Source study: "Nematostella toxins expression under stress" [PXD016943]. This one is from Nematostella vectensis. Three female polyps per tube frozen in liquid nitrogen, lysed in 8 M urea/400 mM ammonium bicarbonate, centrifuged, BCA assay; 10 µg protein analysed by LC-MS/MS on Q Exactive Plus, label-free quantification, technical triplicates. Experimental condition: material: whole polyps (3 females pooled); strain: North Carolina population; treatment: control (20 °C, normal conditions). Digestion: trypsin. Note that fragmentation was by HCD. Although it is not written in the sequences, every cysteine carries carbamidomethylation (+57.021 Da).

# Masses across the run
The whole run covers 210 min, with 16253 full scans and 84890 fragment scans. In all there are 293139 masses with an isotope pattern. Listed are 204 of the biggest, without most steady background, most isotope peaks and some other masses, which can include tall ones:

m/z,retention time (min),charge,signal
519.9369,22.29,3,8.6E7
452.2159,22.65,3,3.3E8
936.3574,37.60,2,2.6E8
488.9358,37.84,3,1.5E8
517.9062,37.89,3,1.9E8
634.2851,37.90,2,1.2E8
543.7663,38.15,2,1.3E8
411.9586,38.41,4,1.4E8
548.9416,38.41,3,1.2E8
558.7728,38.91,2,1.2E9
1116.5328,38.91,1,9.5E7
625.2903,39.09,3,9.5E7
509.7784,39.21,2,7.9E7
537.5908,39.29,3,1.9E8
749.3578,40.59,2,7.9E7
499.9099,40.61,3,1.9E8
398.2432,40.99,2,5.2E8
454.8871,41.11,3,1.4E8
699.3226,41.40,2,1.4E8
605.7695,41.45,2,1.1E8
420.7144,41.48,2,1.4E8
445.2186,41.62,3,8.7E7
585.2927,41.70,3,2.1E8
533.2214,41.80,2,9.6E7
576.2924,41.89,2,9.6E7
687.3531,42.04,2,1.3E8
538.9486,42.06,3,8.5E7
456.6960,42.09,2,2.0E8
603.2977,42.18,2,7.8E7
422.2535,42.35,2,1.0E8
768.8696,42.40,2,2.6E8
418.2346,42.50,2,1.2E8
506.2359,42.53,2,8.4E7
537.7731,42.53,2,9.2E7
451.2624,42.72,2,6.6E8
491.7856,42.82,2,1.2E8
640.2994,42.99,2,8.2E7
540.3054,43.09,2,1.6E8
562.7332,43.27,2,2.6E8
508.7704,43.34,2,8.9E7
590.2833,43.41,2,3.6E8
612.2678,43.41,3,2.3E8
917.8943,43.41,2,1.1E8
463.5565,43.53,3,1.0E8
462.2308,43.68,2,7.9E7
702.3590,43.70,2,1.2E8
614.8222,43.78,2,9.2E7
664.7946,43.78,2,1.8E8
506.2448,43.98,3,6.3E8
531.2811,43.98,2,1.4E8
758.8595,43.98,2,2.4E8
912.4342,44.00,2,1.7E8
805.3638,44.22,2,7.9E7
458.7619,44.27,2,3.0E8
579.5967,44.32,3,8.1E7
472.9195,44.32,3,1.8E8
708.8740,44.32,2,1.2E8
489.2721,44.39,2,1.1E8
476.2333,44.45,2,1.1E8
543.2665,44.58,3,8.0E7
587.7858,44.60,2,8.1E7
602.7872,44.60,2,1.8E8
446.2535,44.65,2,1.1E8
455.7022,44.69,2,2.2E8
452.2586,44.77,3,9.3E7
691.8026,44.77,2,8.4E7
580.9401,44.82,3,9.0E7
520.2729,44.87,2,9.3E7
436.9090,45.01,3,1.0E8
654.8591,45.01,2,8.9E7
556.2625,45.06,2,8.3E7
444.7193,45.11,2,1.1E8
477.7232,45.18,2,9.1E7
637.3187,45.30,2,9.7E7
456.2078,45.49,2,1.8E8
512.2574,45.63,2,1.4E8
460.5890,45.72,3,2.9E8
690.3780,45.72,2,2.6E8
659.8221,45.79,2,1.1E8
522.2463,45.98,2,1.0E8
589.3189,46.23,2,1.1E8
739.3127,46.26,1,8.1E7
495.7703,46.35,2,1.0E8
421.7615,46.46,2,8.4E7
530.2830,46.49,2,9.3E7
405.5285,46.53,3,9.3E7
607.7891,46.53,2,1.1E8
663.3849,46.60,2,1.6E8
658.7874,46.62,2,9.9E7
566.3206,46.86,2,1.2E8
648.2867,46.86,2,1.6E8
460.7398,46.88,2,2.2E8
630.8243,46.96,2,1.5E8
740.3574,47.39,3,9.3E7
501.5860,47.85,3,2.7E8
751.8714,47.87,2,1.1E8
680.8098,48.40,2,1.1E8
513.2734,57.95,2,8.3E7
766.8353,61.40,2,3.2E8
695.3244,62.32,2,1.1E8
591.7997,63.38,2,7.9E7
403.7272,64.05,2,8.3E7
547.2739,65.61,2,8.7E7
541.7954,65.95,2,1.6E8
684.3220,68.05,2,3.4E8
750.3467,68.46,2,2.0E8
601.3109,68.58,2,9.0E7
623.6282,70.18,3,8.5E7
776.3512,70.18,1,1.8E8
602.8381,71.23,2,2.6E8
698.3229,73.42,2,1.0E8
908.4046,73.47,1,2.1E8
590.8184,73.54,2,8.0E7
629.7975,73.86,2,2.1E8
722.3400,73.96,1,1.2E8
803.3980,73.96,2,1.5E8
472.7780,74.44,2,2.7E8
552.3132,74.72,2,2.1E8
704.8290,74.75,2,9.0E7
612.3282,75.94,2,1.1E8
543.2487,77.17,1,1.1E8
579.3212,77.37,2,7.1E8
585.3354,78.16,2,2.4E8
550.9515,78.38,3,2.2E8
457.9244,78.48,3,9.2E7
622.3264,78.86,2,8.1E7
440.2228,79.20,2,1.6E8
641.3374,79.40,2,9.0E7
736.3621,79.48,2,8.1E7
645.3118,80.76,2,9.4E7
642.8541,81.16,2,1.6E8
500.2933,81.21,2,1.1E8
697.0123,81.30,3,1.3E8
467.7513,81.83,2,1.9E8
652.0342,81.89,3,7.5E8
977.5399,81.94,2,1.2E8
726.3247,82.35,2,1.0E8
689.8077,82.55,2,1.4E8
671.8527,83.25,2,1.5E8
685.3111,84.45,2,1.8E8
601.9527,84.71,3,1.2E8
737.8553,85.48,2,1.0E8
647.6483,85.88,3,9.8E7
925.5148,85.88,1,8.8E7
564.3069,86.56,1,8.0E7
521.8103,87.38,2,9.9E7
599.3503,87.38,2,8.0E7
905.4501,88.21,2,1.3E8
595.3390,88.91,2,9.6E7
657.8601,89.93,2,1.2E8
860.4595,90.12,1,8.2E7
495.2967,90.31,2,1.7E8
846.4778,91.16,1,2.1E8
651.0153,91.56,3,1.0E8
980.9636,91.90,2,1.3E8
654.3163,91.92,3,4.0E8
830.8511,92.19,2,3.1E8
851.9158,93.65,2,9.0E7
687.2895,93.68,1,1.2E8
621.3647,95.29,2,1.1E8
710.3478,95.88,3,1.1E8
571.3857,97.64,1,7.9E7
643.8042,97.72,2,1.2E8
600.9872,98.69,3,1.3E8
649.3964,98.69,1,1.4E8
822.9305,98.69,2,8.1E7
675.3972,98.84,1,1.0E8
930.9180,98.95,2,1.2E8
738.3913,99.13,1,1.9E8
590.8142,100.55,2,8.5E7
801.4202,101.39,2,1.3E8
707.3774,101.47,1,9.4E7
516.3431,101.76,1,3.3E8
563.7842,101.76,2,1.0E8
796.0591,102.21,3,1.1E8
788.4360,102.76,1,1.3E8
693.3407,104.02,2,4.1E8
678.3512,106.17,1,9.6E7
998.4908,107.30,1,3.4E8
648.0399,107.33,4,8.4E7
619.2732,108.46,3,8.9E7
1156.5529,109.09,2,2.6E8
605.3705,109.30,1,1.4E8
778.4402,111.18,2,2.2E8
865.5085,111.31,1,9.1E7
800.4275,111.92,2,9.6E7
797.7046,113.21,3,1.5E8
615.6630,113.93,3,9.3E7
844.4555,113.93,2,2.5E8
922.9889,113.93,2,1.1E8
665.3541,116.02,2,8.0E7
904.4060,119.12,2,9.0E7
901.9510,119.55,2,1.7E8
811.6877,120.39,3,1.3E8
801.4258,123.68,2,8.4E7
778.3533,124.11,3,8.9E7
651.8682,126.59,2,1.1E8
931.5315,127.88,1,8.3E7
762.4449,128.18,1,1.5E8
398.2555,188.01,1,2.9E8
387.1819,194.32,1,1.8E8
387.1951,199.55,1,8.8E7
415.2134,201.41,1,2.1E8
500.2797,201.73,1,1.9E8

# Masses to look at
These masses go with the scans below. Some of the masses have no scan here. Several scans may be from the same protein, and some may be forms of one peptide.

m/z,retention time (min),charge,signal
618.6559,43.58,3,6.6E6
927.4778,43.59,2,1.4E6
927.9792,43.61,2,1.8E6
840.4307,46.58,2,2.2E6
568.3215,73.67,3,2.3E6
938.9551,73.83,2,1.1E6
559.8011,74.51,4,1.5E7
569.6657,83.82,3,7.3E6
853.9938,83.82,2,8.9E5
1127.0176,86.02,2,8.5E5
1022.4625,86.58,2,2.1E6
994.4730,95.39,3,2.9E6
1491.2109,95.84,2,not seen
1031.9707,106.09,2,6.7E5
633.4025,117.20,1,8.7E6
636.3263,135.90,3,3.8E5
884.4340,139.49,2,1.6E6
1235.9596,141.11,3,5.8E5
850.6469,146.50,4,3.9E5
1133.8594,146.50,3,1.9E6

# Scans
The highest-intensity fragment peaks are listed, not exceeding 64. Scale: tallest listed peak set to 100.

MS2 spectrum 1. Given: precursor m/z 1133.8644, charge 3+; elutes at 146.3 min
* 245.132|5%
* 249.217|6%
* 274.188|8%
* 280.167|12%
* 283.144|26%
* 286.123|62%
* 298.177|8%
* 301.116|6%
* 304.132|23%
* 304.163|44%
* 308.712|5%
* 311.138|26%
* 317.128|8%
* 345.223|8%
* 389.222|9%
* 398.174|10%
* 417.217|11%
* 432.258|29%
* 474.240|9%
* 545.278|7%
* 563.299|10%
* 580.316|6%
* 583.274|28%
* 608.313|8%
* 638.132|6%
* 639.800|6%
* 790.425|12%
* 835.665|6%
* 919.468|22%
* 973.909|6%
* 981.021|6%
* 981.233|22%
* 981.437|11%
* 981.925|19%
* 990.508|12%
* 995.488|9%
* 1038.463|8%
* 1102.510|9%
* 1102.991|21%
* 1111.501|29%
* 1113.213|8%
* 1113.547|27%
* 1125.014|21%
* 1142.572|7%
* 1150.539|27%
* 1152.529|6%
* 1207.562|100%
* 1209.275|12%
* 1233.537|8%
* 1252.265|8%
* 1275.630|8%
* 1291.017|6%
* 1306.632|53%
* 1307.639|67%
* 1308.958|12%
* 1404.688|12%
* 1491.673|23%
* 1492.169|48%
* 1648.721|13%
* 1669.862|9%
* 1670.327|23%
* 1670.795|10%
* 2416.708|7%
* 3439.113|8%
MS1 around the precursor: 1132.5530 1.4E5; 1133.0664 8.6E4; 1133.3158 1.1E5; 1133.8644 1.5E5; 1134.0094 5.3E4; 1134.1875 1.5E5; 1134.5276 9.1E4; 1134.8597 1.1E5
Candidate sequences:
  ATMIGAQEMDEDREATETLVGCAENLMSAVR isolated at M+1, 99%
Source protein: Vinculin (NEMVEDRAFT_v1g245872, A7SKI3)
Assignments:
274.188 → y2
345.223 → y3
432.258 → y4
563.299 → y5
790.425 → y7
919.468 → y8
990.508 → y9
1150.539 → y10
1207.562 → y11
1306.632 → y12
1491.673 → y27 2+
304.132 → b3
417.217 → b4
474.240 → b5
545.278 → b6
1648.721 → b15
1125.014 → b21 2+
286.123 → b3-H2O
1038.463 → b19-NH3 2+
389.222 → a4
245.132 → int. MI
317.128 → int. VGC
1307.639 → y12 13C
1492.169 → y27 2+ 13C

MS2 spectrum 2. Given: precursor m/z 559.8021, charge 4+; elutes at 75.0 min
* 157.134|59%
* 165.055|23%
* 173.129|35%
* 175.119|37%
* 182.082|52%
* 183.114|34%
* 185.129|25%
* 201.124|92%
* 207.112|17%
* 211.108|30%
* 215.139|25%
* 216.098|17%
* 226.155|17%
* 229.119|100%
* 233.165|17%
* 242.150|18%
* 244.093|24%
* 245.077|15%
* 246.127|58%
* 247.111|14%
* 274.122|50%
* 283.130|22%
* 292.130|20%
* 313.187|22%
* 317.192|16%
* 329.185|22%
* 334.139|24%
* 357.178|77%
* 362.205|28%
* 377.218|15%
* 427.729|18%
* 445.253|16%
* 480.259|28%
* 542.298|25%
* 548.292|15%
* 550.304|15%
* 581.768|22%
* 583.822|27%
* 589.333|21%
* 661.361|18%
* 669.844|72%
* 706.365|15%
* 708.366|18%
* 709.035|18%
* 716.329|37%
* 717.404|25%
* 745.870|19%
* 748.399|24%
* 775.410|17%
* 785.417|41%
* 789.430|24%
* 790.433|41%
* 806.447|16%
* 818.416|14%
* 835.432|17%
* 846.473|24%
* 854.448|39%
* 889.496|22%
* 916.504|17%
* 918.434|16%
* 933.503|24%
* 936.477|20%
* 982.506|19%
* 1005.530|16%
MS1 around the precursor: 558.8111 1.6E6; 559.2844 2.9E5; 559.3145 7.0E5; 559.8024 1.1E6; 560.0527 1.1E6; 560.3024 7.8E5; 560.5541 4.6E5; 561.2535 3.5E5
Candidate sequences:
  LDSLKNNIGDALQHQNISGAK, 99%
Source protein: Vinculin (NEMVEDRAFT_v1g245872, A7SKI3)
Assignments:
362.205 → y4
589.333 → y6
854.448 → y8
427.729 → y8 2+
982.506 → y9
583.822 → y11 2+
669.844 → y13 2+
708.366 → y20 3+
229.119 → b2
785.417 → b7
211.108 → b2-H2O
201.124 → a2
216.098 → int. SGA
244.093 → int. GDA
313.187 → int. ALQ
329.185 → int. ISGA
357.178 → int. IGDA

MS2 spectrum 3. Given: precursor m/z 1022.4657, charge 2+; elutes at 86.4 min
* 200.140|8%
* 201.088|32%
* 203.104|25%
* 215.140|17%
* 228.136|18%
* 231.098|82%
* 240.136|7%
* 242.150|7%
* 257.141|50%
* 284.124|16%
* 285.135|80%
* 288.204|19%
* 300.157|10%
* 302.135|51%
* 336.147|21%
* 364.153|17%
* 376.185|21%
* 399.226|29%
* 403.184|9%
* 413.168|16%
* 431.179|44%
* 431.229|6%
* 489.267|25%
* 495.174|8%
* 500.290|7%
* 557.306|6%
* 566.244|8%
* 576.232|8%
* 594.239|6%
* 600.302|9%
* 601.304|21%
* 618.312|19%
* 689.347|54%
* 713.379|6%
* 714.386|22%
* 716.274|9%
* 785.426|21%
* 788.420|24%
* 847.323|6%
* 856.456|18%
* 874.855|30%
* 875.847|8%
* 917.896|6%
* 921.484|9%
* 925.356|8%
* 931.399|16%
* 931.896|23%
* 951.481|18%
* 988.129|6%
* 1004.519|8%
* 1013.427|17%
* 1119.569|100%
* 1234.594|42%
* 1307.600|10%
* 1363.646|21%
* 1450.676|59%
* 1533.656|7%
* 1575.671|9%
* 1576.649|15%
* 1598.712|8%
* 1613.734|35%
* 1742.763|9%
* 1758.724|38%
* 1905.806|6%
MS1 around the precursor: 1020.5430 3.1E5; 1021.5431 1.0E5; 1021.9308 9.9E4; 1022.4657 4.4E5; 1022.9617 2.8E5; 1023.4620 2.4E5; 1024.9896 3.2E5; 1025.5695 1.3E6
Candidate sequences:
  TEAEYSEDPAYVAELNDK, 99%
Source protein: Vinculin (NEMVEDRAFT_v1g245872, A7SKI3)
Assignments:
376.185 → y3
489.267 → y4
618.312 → y5
689.347 → y6
788.420 → y7
951.481 → y8
1119.569 → y10
1234.594 → y11
1363.646 → y12
1450.676 → y13
1613.734 → y14
1742.763 → y15
231.098 → b2
302.135 → b3
431.179 → b4
594.239 → b5
925.356 → b8
600.302 → y5-H2O
1004.519 → y9-H2O
284.124 → b3-H2O
413.168 → b4-H2O
576.232 → b5-H2O
203.104 → a2
403.184 → a4
566.244 → a5
200.140 → int. LN-CO
201.088 → int. EA
228.136 → int. LN
300.157 → int. VAE
364.153 → int. AEY
431.229 → int. PAYV
495.174 → int. YSED

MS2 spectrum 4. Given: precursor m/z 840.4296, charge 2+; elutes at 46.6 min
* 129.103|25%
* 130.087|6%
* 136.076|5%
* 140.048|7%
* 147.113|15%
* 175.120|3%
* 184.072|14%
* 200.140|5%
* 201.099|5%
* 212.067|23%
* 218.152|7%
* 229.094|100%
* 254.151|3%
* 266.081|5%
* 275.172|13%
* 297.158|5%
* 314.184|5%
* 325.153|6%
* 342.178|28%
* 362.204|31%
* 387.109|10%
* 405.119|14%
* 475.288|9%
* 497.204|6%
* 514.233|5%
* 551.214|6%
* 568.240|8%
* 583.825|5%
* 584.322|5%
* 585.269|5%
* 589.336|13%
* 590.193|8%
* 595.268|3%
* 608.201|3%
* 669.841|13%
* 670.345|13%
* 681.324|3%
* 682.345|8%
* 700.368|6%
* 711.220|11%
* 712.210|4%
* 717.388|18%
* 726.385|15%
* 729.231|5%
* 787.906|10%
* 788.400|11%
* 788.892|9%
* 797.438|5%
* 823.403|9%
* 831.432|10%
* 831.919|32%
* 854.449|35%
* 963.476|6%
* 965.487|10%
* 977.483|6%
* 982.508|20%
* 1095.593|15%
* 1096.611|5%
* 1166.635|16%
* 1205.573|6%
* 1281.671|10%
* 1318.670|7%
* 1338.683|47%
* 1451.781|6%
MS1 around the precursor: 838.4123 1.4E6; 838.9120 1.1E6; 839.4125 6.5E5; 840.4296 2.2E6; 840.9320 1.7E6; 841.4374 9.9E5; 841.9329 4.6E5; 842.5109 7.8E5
Relative to scan 2, the neutral mass is about 556.33 Da lighter. Recurring here: scan 2's y4, y6, y8, y9, y11 2+ and y13 2+.
Candidate sequences:
  NNIGDALQHQNISGAK, 99%
Source protein: Vinculin (NEMVEDRAFT_v1g245872, A7SKI3)
Assignments:
147.113 → y1
218.152 → y2
275.172 → y3
362.204 → y4
475.288 → y5
589.336 → y6
717.388 → y7
854.449 → y8
982.508 → y9
1095.593 → y10
1166.635 → y11
583.825 → y11 2+
1281.671 → y12
1338.683 → y13
669.841 → y13 2+
1451.781 → y14
726.385 → y14 2+
229.094 → b2
342.178 → b3
514.233 → b5
585.269 → b6
963.476 → b9
1205.573 → b11
1318.670 → b12
129.103 → y1-H2O
130.087 → y1-NH3
200.140 → y2-H2O
700.368 → y7-NH3
965.487 → y9-NH3
212.067 → b2-NH3
325.153 → b3-NH3
497.204 → b5-NH3
568.240 → b6-NH3
681.324 → b7-NH3
201.099 → a2
314.184 → a3
831.432 → p-H2O 2+
831.919 → p-NH3 2+
584.322 → y11 2+ 13C
670.345 → y13 2+ 13C

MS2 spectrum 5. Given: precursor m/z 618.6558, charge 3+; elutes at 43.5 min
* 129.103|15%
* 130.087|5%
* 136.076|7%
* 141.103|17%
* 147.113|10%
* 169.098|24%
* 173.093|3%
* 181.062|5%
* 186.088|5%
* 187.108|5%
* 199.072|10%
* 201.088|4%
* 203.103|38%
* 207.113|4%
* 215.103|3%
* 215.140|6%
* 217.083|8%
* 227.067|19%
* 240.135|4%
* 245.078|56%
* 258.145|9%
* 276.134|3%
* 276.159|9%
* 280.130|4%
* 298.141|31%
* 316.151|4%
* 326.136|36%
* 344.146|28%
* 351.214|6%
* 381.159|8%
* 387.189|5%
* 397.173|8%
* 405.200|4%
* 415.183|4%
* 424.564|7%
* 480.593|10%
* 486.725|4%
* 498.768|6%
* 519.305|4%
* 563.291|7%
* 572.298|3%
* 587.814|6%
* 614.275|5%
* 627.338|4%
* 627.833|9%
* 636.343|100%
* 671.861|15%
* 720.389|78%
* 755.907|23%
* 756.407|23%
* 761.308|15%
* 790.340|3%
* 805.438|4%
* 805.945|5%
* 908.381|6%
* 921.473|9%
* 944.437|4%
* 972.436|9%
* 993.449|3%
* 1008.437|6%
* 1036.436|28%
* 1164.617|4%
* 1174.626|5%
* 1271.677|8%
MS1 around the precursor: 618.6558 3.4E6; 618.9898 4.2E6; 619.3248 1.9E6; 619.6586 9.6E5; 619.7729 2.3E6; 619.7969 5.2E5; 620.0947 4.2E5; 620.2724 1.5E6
Candidate sequences:
  EDVAPAPPRPPPPQEEK, 99%
Source protein: Vinculin (NEMVEDRAFT_v1g245872, A7SKI3)
Assignments:
147.113 → y1
276.159 → y2
405.200 → y3
203.103 → y3 2+
921.473 → y8
1174.626 → y10
587.814 → y10 2+
1271.677 → y11
636.343 → y11 2+
671.861 → y12 2+
720.389 → y13 2+
755.907 → y14 2+
805.438 → y15 2+
245.078 → b2
344.146 → b3
415.183 → b4
129.103 → y1-H2O
130.087 → y1-NH3
258.145 → y2-H2O
387.189 → y3-H2O
627.338 → y11-H2O 2+
627.833 → y11-NH3 2+
227.067 → b2-H2O
326.136 → b3-H2O
397.173 → b4-H2O
217.083 → a2
316.151 → a3
141.103 → int. AP-CO
169.098 → int. AP
187.108 → int. DV-CO
215.103 → int. DV
240.135 → int. APA
351.214 → int. PPR
519.305 → int. PAPPR
756.407 → y14 2+ 13C
805.945 → y15 2+ 13C

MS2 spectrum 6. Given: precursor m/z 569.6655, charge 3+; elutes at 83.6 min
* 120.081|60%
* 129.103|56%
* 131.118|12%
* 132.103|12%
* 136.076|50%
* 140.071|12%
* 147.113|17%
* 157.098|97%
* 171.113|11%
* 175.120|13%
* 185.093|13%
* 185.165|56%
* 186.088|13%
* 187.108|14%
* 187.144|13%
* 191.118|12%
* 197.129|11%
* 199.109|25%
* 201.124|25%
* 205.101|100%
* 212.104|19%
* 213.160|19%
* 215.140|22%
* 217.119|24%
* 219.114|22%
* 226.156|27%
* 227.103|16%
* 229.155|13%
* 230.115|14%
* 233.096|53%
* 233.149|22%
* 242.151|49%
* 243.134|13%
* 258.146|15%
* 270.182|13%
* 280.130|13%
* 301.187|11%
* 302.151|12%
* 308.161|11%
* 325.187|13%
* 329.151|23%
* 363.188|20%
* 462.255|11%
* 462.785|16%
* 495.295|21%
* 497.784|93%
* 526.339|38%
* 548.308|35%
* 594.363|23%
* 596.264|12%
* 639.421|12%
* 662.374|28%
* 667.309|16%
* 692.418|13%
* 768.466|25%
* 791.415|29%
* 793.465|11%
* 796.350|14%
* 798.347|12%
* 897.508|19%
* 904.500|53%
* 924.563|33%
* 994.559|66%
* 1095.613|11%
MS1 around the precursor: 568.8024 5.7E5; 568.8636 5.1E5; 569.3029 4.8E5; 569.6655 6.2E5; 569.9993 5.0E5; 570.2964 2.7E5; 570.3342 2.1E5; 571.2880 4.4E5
Candidate sequences:
  QTLLGVTPEELPKGPK, 99%
Source protein: Rho GDP-dissociation inhibitor 3 (NEMVEDRAFT_v1g170702, A7SHH6)
Assignments:
147.113 → y1
301.187 → y3
526.339 → y5
639.421 → y6
768.466 → y7
897.508 → y8
994.559 → y9
497.784 → y9 2+
1095.613 → y10
548.308 → y10 2+
230.115 → b2
129.103 → y1-H2O
226.156 → y2-H2O
212.104 → b2-H2O
325.187 → b3-H2O
495.295 → b5-H2O
594.363 → b6-H2O
258.146 → int. GVT
270.182 → int. LGV
Looks chimeric with: TMLESIVSEK (2+, m/z 568.80): b2 233.096, y3 363.188, y4 462.255, y6 662.374, y7 791.415, y8 904.500

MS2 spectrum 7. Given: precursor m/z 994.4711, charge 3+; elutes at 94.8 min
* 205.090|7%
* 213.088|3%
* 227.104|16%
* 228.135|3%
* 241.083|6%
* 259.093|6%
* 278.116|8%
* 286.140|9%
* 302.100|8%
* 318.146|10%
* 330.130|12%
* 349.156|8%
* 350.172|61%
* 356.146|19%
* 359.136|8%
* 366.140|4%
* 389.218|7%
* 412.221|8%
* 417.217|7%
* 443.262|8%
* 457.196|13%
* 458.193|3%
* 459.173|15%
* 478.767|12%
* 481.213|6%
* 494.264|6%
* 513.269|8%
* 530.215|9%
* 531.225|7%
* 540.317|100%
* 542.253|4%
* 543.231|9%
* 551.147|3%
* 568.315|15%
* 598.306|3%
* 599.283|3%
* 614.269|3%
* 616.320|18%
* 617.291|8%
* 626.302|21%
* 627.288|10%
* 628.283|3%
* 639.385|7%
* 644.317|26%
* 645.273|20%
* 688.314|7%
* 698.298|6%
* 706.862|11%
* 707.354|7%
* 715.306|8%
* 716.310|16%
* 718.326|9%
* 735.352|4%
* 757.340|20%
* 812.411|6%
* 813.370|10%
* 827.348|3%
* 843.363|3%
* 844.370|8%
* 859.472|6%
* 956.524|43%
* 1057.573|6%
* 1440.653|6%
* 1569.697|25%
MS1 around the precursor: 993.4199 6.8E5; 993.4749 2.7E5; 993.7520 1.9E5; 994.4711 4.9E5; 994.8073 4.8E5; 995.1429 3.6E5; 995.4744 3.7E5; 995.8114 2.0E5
Candidate sequences:
  (ac)-SEAEANLKPLDDDEPEETPGYVPPAQK, 99%
Source protein: Rho GDP-dissociation inhibitor 3 (NEMVEDRAFT_v1g170702, A7SHH6)
Assignments:
443.262 → y4
540.317 → y5
639.385 → y6
859.472 → y8
956.524 → y9
478.767 → y9 2+
1057.573 → y10
706.862 → y13 2+
259.093 → b2
330.130 → b3
459.173 → b4
530.215 → b5
757.340 → b7
1440.653 → b13
1569.697 → b14
241.083 → b2-H2O
318.146 → int. PGY
356.146 → int. EPE
417.217 → int. PGYV
457.196 → int. PEET

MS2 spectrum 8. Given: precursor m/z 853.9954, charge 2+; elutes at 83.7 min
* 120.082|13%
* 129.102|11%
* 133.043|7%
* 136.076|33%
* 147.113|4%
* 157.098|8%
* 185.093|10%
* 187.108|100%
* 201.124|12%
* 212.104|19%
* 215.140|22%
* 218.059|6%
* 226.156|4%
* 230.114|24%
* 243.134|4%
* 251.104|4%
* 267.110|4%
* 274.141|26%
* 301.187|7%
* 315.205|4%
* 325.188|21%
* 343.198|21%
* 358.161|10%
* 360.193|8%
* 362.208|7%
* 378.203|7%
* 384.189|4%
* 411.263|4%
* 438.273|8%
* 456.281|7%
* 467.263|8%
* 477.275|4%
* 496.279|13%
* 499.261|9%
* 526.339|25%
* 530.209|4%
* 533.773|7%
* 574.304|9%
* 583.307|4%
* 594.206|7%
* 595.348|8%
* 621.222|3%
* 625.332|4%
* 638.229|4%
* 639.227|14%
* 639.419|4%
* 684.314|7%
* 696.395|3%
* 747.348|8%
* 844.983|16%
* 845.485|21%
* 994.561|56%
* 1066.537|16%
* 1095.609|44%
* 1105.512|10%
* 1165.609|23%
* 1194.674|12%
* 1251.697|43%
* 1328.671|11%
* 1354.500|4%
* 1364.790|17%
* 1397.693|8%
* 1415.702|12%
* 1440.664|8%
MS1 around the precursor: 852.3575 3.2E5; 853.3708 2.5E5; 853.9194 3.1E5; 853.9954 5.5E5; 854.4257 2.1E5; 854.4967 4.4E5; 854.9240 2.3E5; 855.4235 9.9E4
Same neutral mass as scan 6, at another charge and at about the same time. Recurring here: scan 6's b2, y1, y3, y5, y6, y9 and y10.
Candidate sequences:
  QTLLGVTPEELPKGPK, 99%
Source protein: Rho GDP-dissociation inhibitor 3 (NEMVEDRAFT_v1g170702, A7SHH6)
Assignments:
147.113 → y1
301.187 → y3
526.339 → y5
639.419 → y6
994.561 → y9
1095.609 → y10
1194.674 → y11
1251.697 → y12
1364.790 → y13
230.114 → b2
343.198 → b3
456.281 → b4
129.102 → y1-H2O
226.156 → y2-H2O
212.104 → b2-H2O
325.188 → b3-H2O
438.273 → b4-H2O
496.279 → b5-NH3
595.348 → b6-NH3
696.395 → b7-NH3
315.205 → a3
844.983 → p-H2O 2+
845.485 → p-NH3 2+
157.098 → int. GV
201.124 → int. VT
215.140 → int. TL
243.134 → int. EL

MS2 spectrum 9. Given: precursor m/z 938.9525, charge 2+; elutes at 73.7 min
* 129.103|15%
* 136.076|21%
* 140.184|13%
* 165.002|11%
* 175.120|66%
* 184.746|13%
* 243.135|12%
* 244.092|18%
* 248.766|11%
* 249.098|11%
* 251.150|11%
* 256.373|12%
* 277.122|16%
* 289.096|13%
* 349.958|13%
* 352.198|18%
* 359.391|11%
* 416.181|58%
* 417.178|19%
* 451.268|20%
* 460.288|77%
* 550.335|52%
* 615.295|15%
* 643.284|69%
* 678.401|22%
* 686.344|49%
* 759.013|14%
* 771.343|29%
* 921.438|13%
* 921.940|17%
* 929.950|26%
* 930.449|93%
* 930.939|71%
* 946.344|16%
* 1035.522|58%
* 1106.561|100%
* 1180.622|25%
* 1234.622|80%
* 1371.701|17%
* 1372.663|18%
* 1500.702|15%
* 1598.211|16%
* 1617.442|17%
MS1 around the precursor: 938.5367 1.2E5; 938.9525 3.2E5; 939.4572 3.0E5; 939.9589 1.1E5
Candidate sequences:
  AGTFEHQANQFADTAIR, 90%
Source protein: Vinculin (NEMVEDRAFT_v1g245872, A7SKI3)
Assignments:
175.120 → y1
460.288 → y4
1035.522 → y9
1106.561 → y10
1234.622 → y11
686.344 → y12 2+
643.284 → b6
771.343 → b7
929.950 → p-H2O 2+

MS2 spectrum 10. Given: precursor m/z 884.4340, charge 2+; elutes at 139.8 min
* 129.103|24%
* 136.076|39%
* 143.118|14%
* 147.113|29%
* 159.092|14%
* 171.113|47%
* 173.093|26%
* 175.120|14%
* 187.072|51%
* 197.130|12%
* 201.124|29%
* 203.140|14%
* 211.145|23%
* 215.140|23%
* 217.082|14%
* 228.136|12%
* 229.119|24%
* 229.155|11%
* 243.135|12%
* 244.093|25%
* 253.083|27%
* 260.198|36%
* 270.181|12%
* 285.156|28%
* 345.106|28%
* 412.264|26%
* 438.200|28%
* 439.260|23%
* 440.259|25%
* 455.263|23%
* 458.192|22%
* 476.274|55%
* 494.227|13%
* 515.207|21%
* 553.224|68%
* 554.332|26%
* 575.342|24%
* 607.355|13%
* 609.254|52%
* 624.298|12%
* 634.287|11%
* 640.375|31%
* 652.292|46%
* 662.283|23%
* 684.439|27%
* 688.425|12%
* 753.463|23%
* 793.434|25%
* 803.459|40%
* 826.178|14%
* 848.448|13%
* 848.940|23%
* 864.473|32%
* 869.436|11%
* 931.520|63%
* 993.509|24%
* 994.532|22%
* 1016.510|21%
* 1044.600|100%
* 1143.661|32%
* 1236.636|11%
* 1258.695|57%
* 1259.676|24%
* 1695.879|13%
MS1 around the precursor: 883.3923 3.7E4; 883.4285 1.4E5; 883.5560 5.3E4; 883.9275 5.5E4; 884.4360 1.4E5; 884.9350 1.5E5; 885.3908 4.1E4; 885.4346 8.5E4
Candidate sequences:
  AVVGQVAEDFMDTTTAL, 90%
Source protein: Vinculin (NEMVEDRAFT_v1g245872, A7SKI3)
Assignments:
203.140 → y2
171.113 → b2
270.181 → b3
455.263 → b5
554.332 → b6
869.436 → b9
1016.510 → b10
607.355 → b7-H2O
143.118 → a2

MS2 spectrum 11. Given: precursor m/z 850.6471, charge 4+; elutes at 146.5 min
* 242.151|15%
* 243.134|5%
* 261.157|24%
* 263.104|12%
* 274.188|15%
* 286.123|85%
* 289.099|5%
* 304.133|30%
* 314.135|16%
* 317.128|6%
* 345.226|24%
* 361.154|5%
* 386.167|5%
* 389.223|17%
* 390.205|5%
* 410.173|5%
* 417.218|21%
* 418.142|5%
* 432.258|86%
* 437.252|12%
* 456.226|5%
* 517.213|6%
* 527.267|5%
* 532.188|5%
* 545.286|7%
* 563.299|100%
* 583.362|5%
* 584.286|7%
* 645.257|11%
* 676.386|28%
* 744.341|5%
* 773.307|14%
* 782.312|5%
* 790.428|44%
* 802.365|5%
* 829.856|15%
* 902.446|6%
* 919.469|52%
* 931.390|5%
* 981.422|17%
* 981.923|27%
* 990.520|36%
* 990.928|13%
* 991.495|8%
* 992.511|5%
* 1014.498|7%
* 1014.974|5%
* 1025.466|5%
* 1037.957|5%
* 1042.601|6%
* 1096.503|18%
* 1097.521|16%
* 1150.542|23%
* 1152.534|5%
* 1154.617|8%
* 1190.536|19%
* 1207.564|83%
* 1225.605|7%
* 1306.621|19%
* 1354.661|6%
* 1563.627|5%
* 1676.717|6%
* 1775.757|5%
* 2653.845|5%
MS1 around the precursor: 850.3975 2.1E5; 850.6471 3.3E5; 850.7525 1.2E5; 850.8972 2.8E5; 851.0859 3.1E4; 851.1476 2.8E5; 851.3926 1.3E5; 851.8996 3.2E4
Candidate sequences:
  ATMIGAQEMDEDREATETLVGCAENLMSAVR isolated at M+1, 90%
Source protein: Vinculin (NEMVEDRAFT_v1g245872, A7SKI3)
Assignments:
274.188 → y2
345.226 → y3
432.258 → y4
563.299 → y5
676.386 → y6
790.428 → y7
919.469 → y8
990.520 → y9
1150.542 → y10
1207.564 → y11
1306.621 → y12
304.133 → b3
417.218 → b4
1096.503 → b20 2+
545.286 → y5-H2O
902.446 → y8-NH3
1190.536 → y11-NH3
286.123 → b3-H2O
456.226 → b5-H2O
527.267 → b6-H2O
931.390 → b17-NH3 2+
981.422 → b18-H2O 2+
981.923 → b18-NH3 2+
1037.957 → b19-H2O 2+
389.223 → a4
242.151 → int. IGA
289.099 → int. GCA
317.128 → int. VGC
386.167 → int. GAQE
418.142 → int. GCAE

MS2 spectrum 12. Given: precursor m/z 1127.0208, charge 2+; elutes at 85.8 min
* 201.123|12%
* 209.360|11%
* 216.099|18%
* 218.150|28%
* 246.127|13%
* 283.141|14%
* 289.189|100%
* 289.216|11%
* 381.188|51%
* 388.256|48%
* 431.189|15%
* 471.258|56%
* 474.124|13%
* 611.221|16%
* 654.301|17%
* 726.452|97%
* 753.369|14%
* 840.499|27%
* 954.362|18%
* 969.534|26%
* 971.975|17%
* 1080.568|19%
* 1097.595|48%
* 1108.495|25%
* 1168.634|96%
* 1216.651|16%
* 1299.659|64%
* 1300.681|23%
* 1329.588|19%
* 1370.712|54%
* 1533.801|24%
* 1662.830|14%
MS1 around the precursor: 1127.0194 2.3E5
Candidate sequences:
  EVDSCEYAMAQENPQLVAAK, 99%
Source protein: Vinculin (NEMVEDRAFT_v1g245872, A7SKI3)
Assignments:
218.150 → y2
289.189 → y3
388.256 → y4
726.452 → y7
840.499 → y8
969.534 → y9
1097.595 → y10
1168.634 → y11
1299.659 → y12
1370.712 → y13
1533.801 → y14
1662.830 → y15
954.362 → b8
1080.568 → y10-NH3
201.123 → a2

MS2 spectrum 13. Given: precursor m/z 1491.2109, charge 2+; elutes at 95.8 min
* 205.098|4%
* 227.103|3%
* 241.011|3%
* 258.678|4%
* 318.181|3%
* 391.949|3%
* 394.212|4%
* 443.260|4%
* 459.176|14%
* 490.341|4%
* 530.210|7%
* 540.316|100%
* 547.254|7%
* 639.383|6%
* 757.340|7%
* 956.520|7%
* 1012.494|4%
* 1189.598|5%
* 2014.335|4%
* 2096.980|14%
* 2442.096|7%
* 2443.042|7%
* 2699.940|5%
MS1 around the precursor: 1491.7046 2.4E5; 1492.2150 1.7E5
The same neutral mass as scan 7, at another charge. Shared peaks include that scan's b4, b5, b7, y4, y5, y6 and y9.
Candidate sequences:
  (ac)-SEAEANLKPLDDDEPEETPGYVPPAQK, 90%
Source protein: Rho GDP-dissociation inhibitor 3 (NEMVEDRAFT_v1g170702, A7SHH6)
Assignments:
443.260 → y4
540.316 → y5
639.383 → y6
956.520 → y9
2096.980 → y19
459.176 → b4
530.210 → b5
757.340 → b7
2442.096 → b22
227.103 → int. EP
394.212 → int. PPAQ

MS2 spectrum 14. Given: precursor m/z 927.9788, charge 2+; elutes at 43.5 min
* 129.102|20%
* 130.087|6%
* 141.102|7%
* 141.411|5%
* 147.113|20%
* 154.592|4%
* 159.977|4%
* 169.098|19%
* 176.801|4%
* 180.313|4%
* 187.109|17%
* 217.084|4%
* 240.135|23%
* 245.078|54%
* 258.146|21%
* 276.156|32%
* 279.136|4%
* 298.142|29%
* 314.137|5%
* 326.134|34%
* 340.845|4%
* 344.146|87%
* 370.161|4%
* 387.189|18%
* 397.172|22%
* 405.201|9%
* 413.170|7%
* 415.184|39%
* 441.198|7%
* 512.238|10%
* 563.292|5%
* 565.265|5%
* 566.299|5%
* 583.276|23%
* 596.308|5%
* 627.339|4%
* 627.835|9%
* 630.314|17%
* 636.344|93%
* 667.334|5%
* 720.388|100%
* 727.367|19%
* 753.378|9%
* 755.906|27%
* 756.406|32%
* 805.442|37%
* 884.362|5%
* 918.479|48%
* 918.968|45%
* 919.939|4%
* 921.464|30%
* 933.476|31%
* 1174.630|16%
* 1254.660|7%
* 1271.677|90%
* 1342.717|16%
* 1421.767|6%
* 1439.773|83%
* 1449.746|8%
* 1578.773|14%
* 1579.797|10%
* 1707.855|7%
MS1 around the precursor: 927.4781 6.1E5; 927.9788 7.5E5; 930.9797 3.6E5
Candidate sequences:
  EDVAPAPPRPPPPQEEK isolated at M+1, 99%
Source protein: Vinculin (NEMVEDRAFT_v1g245872, A7SKI3)
Assignments:
147.113 → y1
276.156 → y2
405.201 → y3
630.314 → y5
727.367 → y6
921.464 → y8
1174.630 → y10
1271.677 → y11
636.344 → y11 2+
1342.717 → y12
1439.773 → y13
720.388 → y13 2+
755.906 → y14 2+
805.442 → y15 2+
245.078 → b2
344.146 → b3
415.184 → b4
512.238 → b5
583.276 → b6
933.476 → b9
1449.746 → b14
1707.855 → b16
129.102 → y1-H2O
130.087 → y1-NH3
258.146 → y2-H2O
387.189 → y3-H2O
1254.660 → y11-NH3
627.339 → y11-H2O 2+
627.835 → y11-NH3 2+
1421.767 → y13-H2O
326.134 → b3-H2O
397.172 → b4-H2O
565.265 → b6-H2O
217.084 → a2
918.479 → p-H2O 2+
918.968 → p-NH3 2+
141.102 → int. AP-CO
169.098 → int. AP
240.135 → int. APA
756.406 → y14 2+ 13C

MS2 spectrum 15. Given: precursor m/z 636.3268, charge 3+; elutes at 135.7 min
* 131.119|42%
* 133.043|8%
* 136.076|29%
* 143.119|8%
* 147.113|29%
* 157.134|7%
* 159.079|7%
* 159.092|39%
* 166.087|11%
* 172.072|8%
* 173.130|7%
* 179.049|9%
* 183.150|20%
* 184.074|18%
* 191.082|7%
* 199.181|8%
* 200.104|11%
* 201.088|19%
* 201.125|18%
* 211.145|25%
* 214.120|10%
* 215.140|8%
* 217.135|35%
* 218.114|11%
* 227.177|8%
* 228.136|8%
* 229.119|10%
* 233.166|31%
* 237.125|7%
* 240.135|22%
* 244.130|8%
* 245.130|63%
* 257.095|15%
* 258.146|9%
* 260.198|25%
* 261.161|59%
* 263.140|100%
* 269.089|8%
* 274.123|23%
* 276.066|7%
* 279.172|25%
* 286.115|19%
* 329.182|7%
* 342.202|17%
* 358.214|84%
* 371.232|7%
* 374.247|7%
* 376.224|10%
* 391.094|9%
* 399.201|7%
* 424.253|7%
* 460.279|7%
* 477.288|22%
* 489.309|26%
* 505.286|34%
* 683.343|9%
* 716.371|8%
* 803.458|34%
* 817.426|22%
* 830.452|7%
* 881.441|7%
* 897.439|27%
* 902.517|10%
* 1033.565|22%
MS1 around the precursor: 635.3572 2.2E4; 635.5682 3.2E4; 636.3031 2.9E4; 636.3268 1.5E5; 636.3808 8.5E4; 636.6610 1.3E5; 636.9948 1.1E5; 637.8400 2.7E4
Candidate sequences:
  LCDDLEKMVTELAELK, 99%
Source protein: Vinculin (NEMVEDRAFT_v1g245872, A7SKI3)
Assignments:
147.113 → y1
260.198 → y2
460.279 → y4
803.458 → y7
902.517 → y8
1033.565 → y9
817.426 → y14 2+
897.439 → y15 2+
274.123 → b2
371.232 → y3-H2O
133.043 → C(cam) immonium

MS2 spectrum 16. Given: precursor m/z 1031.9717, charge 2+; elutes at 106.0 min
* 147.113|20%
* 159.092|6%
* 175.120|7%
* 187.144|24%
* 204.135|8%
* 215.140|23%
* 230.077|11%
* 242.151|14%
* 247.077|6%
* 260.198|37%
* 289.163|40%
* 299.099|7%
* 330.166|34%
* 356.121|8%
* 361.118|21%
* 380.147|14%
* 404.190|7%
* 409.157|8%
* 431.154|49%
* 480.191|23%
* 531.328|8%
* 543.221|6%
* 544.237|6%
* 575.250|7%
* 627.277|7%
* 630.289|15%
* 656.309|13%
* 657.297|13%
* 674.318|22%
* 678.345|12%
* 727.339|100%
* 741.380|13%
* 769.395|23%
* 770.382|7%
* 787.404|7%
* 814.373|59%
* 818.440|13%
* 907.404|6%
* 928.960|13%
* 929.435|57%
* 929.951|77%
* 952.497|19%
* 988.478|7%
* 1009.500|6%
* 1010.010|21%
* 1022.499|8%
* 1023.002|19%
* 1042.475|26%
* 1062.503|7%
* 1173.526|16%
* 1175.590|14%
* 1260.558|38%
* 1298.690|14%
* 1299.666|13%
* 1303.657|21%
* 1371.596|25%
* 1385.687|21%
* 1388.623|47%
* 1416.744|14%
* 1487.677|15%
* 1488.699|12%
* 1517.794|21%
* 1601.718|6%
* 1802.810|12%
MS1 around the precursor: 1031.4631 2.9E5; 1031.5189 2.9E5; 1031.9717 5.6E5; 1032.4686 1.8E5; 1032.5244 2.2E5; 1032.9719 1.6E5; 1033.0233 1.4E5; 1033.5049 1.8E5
Candidate sequences:
  TIDMNVQSMLDSPPEDNR isolated at M+1, 99%
Source protein: Vinculin (NEMVEDRAFT_v1g245872, A7SKI3)
Assignments:
175.120 → y1
289.163 → y2
404.190 → y3
630.289 → y5
727.339 → y6
814.373 → y7
1042.475 → y9
1173.526 → y10
1260.558 → y11
1388.623 → y12
1487.677 → y13
1601.718 → y14
215.140 → b2
330.166 → b3
575.250 → b5
674.318 → b6
1371.596 → y12-NH3
656.309 → b6-H2O
657.297 → b6-NH3
187.144 → a2
230.077 → int. DN
247.077 → int. DM
361.118 → int. DMN

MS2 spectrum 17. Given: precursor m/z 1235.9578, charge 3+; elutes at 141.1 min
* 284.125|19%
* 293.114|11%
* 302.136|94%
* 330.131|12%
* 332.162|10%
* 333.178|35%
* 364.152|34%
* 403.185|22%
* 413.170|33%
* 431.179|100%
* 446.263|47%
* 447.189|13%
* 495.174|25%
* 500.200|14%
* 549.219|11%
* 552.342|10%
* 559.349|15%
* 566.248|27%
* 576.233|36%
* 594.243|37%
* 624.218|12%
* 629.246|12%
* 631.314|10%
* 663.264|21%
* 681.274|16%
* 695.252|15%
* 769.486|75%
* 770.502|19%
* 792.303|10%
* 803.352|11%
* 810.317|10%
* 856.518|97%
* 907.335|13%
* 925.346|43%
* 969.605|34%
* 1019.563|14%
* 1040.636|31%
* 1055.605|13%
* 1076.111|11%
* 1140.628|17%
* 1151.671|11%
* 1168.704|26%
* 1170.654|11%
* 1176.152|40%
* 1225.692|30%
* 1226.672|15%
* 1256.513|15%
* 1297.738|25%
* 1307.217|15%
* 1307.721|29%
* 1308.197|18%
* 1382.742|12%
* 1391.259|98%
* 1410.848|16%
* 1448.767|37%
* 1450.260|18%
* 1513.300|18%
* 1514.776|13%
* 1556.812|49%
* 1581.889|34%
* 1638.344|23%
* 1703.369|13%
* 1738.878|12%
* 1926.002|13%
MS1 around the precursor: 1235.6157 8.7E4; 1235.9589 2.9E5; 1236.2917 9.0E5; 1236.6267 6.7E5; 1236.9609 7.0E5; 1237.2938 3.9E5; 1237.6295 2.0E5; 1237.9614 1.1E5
Relative to scan 3, the neutral mass is about 1661.93 Da heavier. Shared peaks include that scan's b3, b4, b5 and b8.
Candidate sequences:
  TEAEYSEDPAYVAELNDKVGNLEQAISPLIIDAK, 99%
Source protein: Vinculin (NEMVEDRAFT_v1g245872, A7SKI3)
Assignments:
333.178 → y3
446.263 → y4
559.349 → y5
769.486 → y7
856.518 → y8
969.605 → y9
1040.636 → y10
1168.704 → y11
1297.738 → y12
1581.889 → y15
1019.563 → y19 2+
1076.111 → y20 2+
1140.628 → y21 2+
1176.152 → y22 2+
1225.692 → y23 2+
1307.217 → y24 2+
1391.259 → y26 2+
1448.767 → y27 2+
1513.300 → y28 2+
1556.812 → y29 2+
1638.344 → y30 2+
302.136 → b3
431.179 → b4
594.243 → b5
681.274 → b6
810.317 → b7
925.346 → b8
1256.513 → b11
1151.671 → y11-NH3
1382.742 → y26-NH3 2+
284.125 → b3-H2O
413.170 → b4-H2O
576.233 → b5-H2O
663.264 → b6-H2O
792.303 → b7-H2O
907.335 → b8-H2O
403.185 → a4
566.248 → a5
293.114 → int. EY
330.131 → int. EAE
332.162 → int. PAY
364.152 → int. AEY
447.189 → int. DPAY
495.174 → int. YSED
552.342 → int. PLIID
631.314 → int. PAYVAE
1307.721 → y24 2+ 13C

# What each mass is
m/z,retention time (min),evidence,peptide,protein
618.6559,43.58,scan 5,EDVAPAPPRPPPPQEEK,Vinculin (A7SKI3)
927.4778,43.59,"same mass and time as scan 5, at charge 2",EDVAPAPPRPPPPQEEK,Vinculin (A7SKI3)
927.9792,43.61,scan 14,EDVAPAPPRPPPPQEEK isolated at M+1,Vinculin (A7SKI3)
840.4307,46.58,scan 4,NNIGDALQHQNISGAK,Vinculin (A7SKI3)
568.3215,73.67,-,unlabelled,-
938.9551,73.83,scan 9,AGTFEHQANQFADTAIR,Vinculin (A7SKI3)
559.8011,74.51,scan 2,LDSLKNNIGDALQHQNISGAK,Vinculin (A7SKI3)
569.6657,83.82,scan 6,QTLLGVTPEELPKGPK,Rho GDP-dissociation inhibitor 3 (A7SHH6)
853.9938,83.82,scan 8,QTLLGVTPEELPKGPK,Rho GDP-dissociation inhibitor 3 (A7SHH6)
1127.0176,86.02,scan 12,EVDSCEYAMAQENPQLVAAK,Vinculin (A7SKI3)
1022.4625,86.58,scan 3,TEAEYSEDPAYVAELNDK,Vinculin (A7SKI3)
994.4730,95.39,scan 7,(ac)-SEAEANLKPLDDDEPEETPGYVPPAQK,Rho GDP-dissociation inhibitor 3 (A7SHH6)
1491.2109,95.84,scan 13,(ac)-SEAEANLKPLDDDEPEETPGYVPPAQK,Rho GDP-dissociation inhibitor 3 (A7SHH6)
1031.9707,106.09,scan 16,TIDMNVQSMLDSPPEDNR isolated at M+1,Vinculin (A7SKI3)
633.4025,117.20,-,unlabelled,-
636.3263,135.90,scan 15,LCDDLEKMVTELAELK,Vinculin (A7SKI3)
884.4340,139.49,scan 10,AVVGQVAEDFMDTTTAL,Vinculin (A7SKI3)
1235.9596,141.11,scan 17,TEAEYSEDPAYVAELNDKVGNLEQAISPLIIDAK,Vinculin (A7SKI3)
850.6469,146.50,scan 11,ATMIGAQEMDEDREATETLVGCAENLMSAVR isolated at M+1,Vinculin (A7SKI3)
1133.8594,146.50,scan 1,ATMIGAQEMDEDREATETLVGCAENLMSAVR isolated at M+1,Vinculin (A7SKI3)

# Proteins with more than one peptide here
- Scans 1, 2, 3, 4, 5, 9, 10, 11, 12, 14, 15, 16 and 17: 11 peptides of Vinculin (NEMVEDRAFT_v1g245872, A7SKI3). These scans cover residues 356-376, 433-448, 479-495, 519-535, 623-642, 659-692, 744-778 and 843-873 of its 901 residues.
- Scans 6, 7, 8 and 13: 2 peptides of Rho GDP-dissociation inhibitor 3 (NEMVEDRAFT_v1g170702, A7SHH6). These scans cover residues 2-28 and 48-63 of its 204 residues.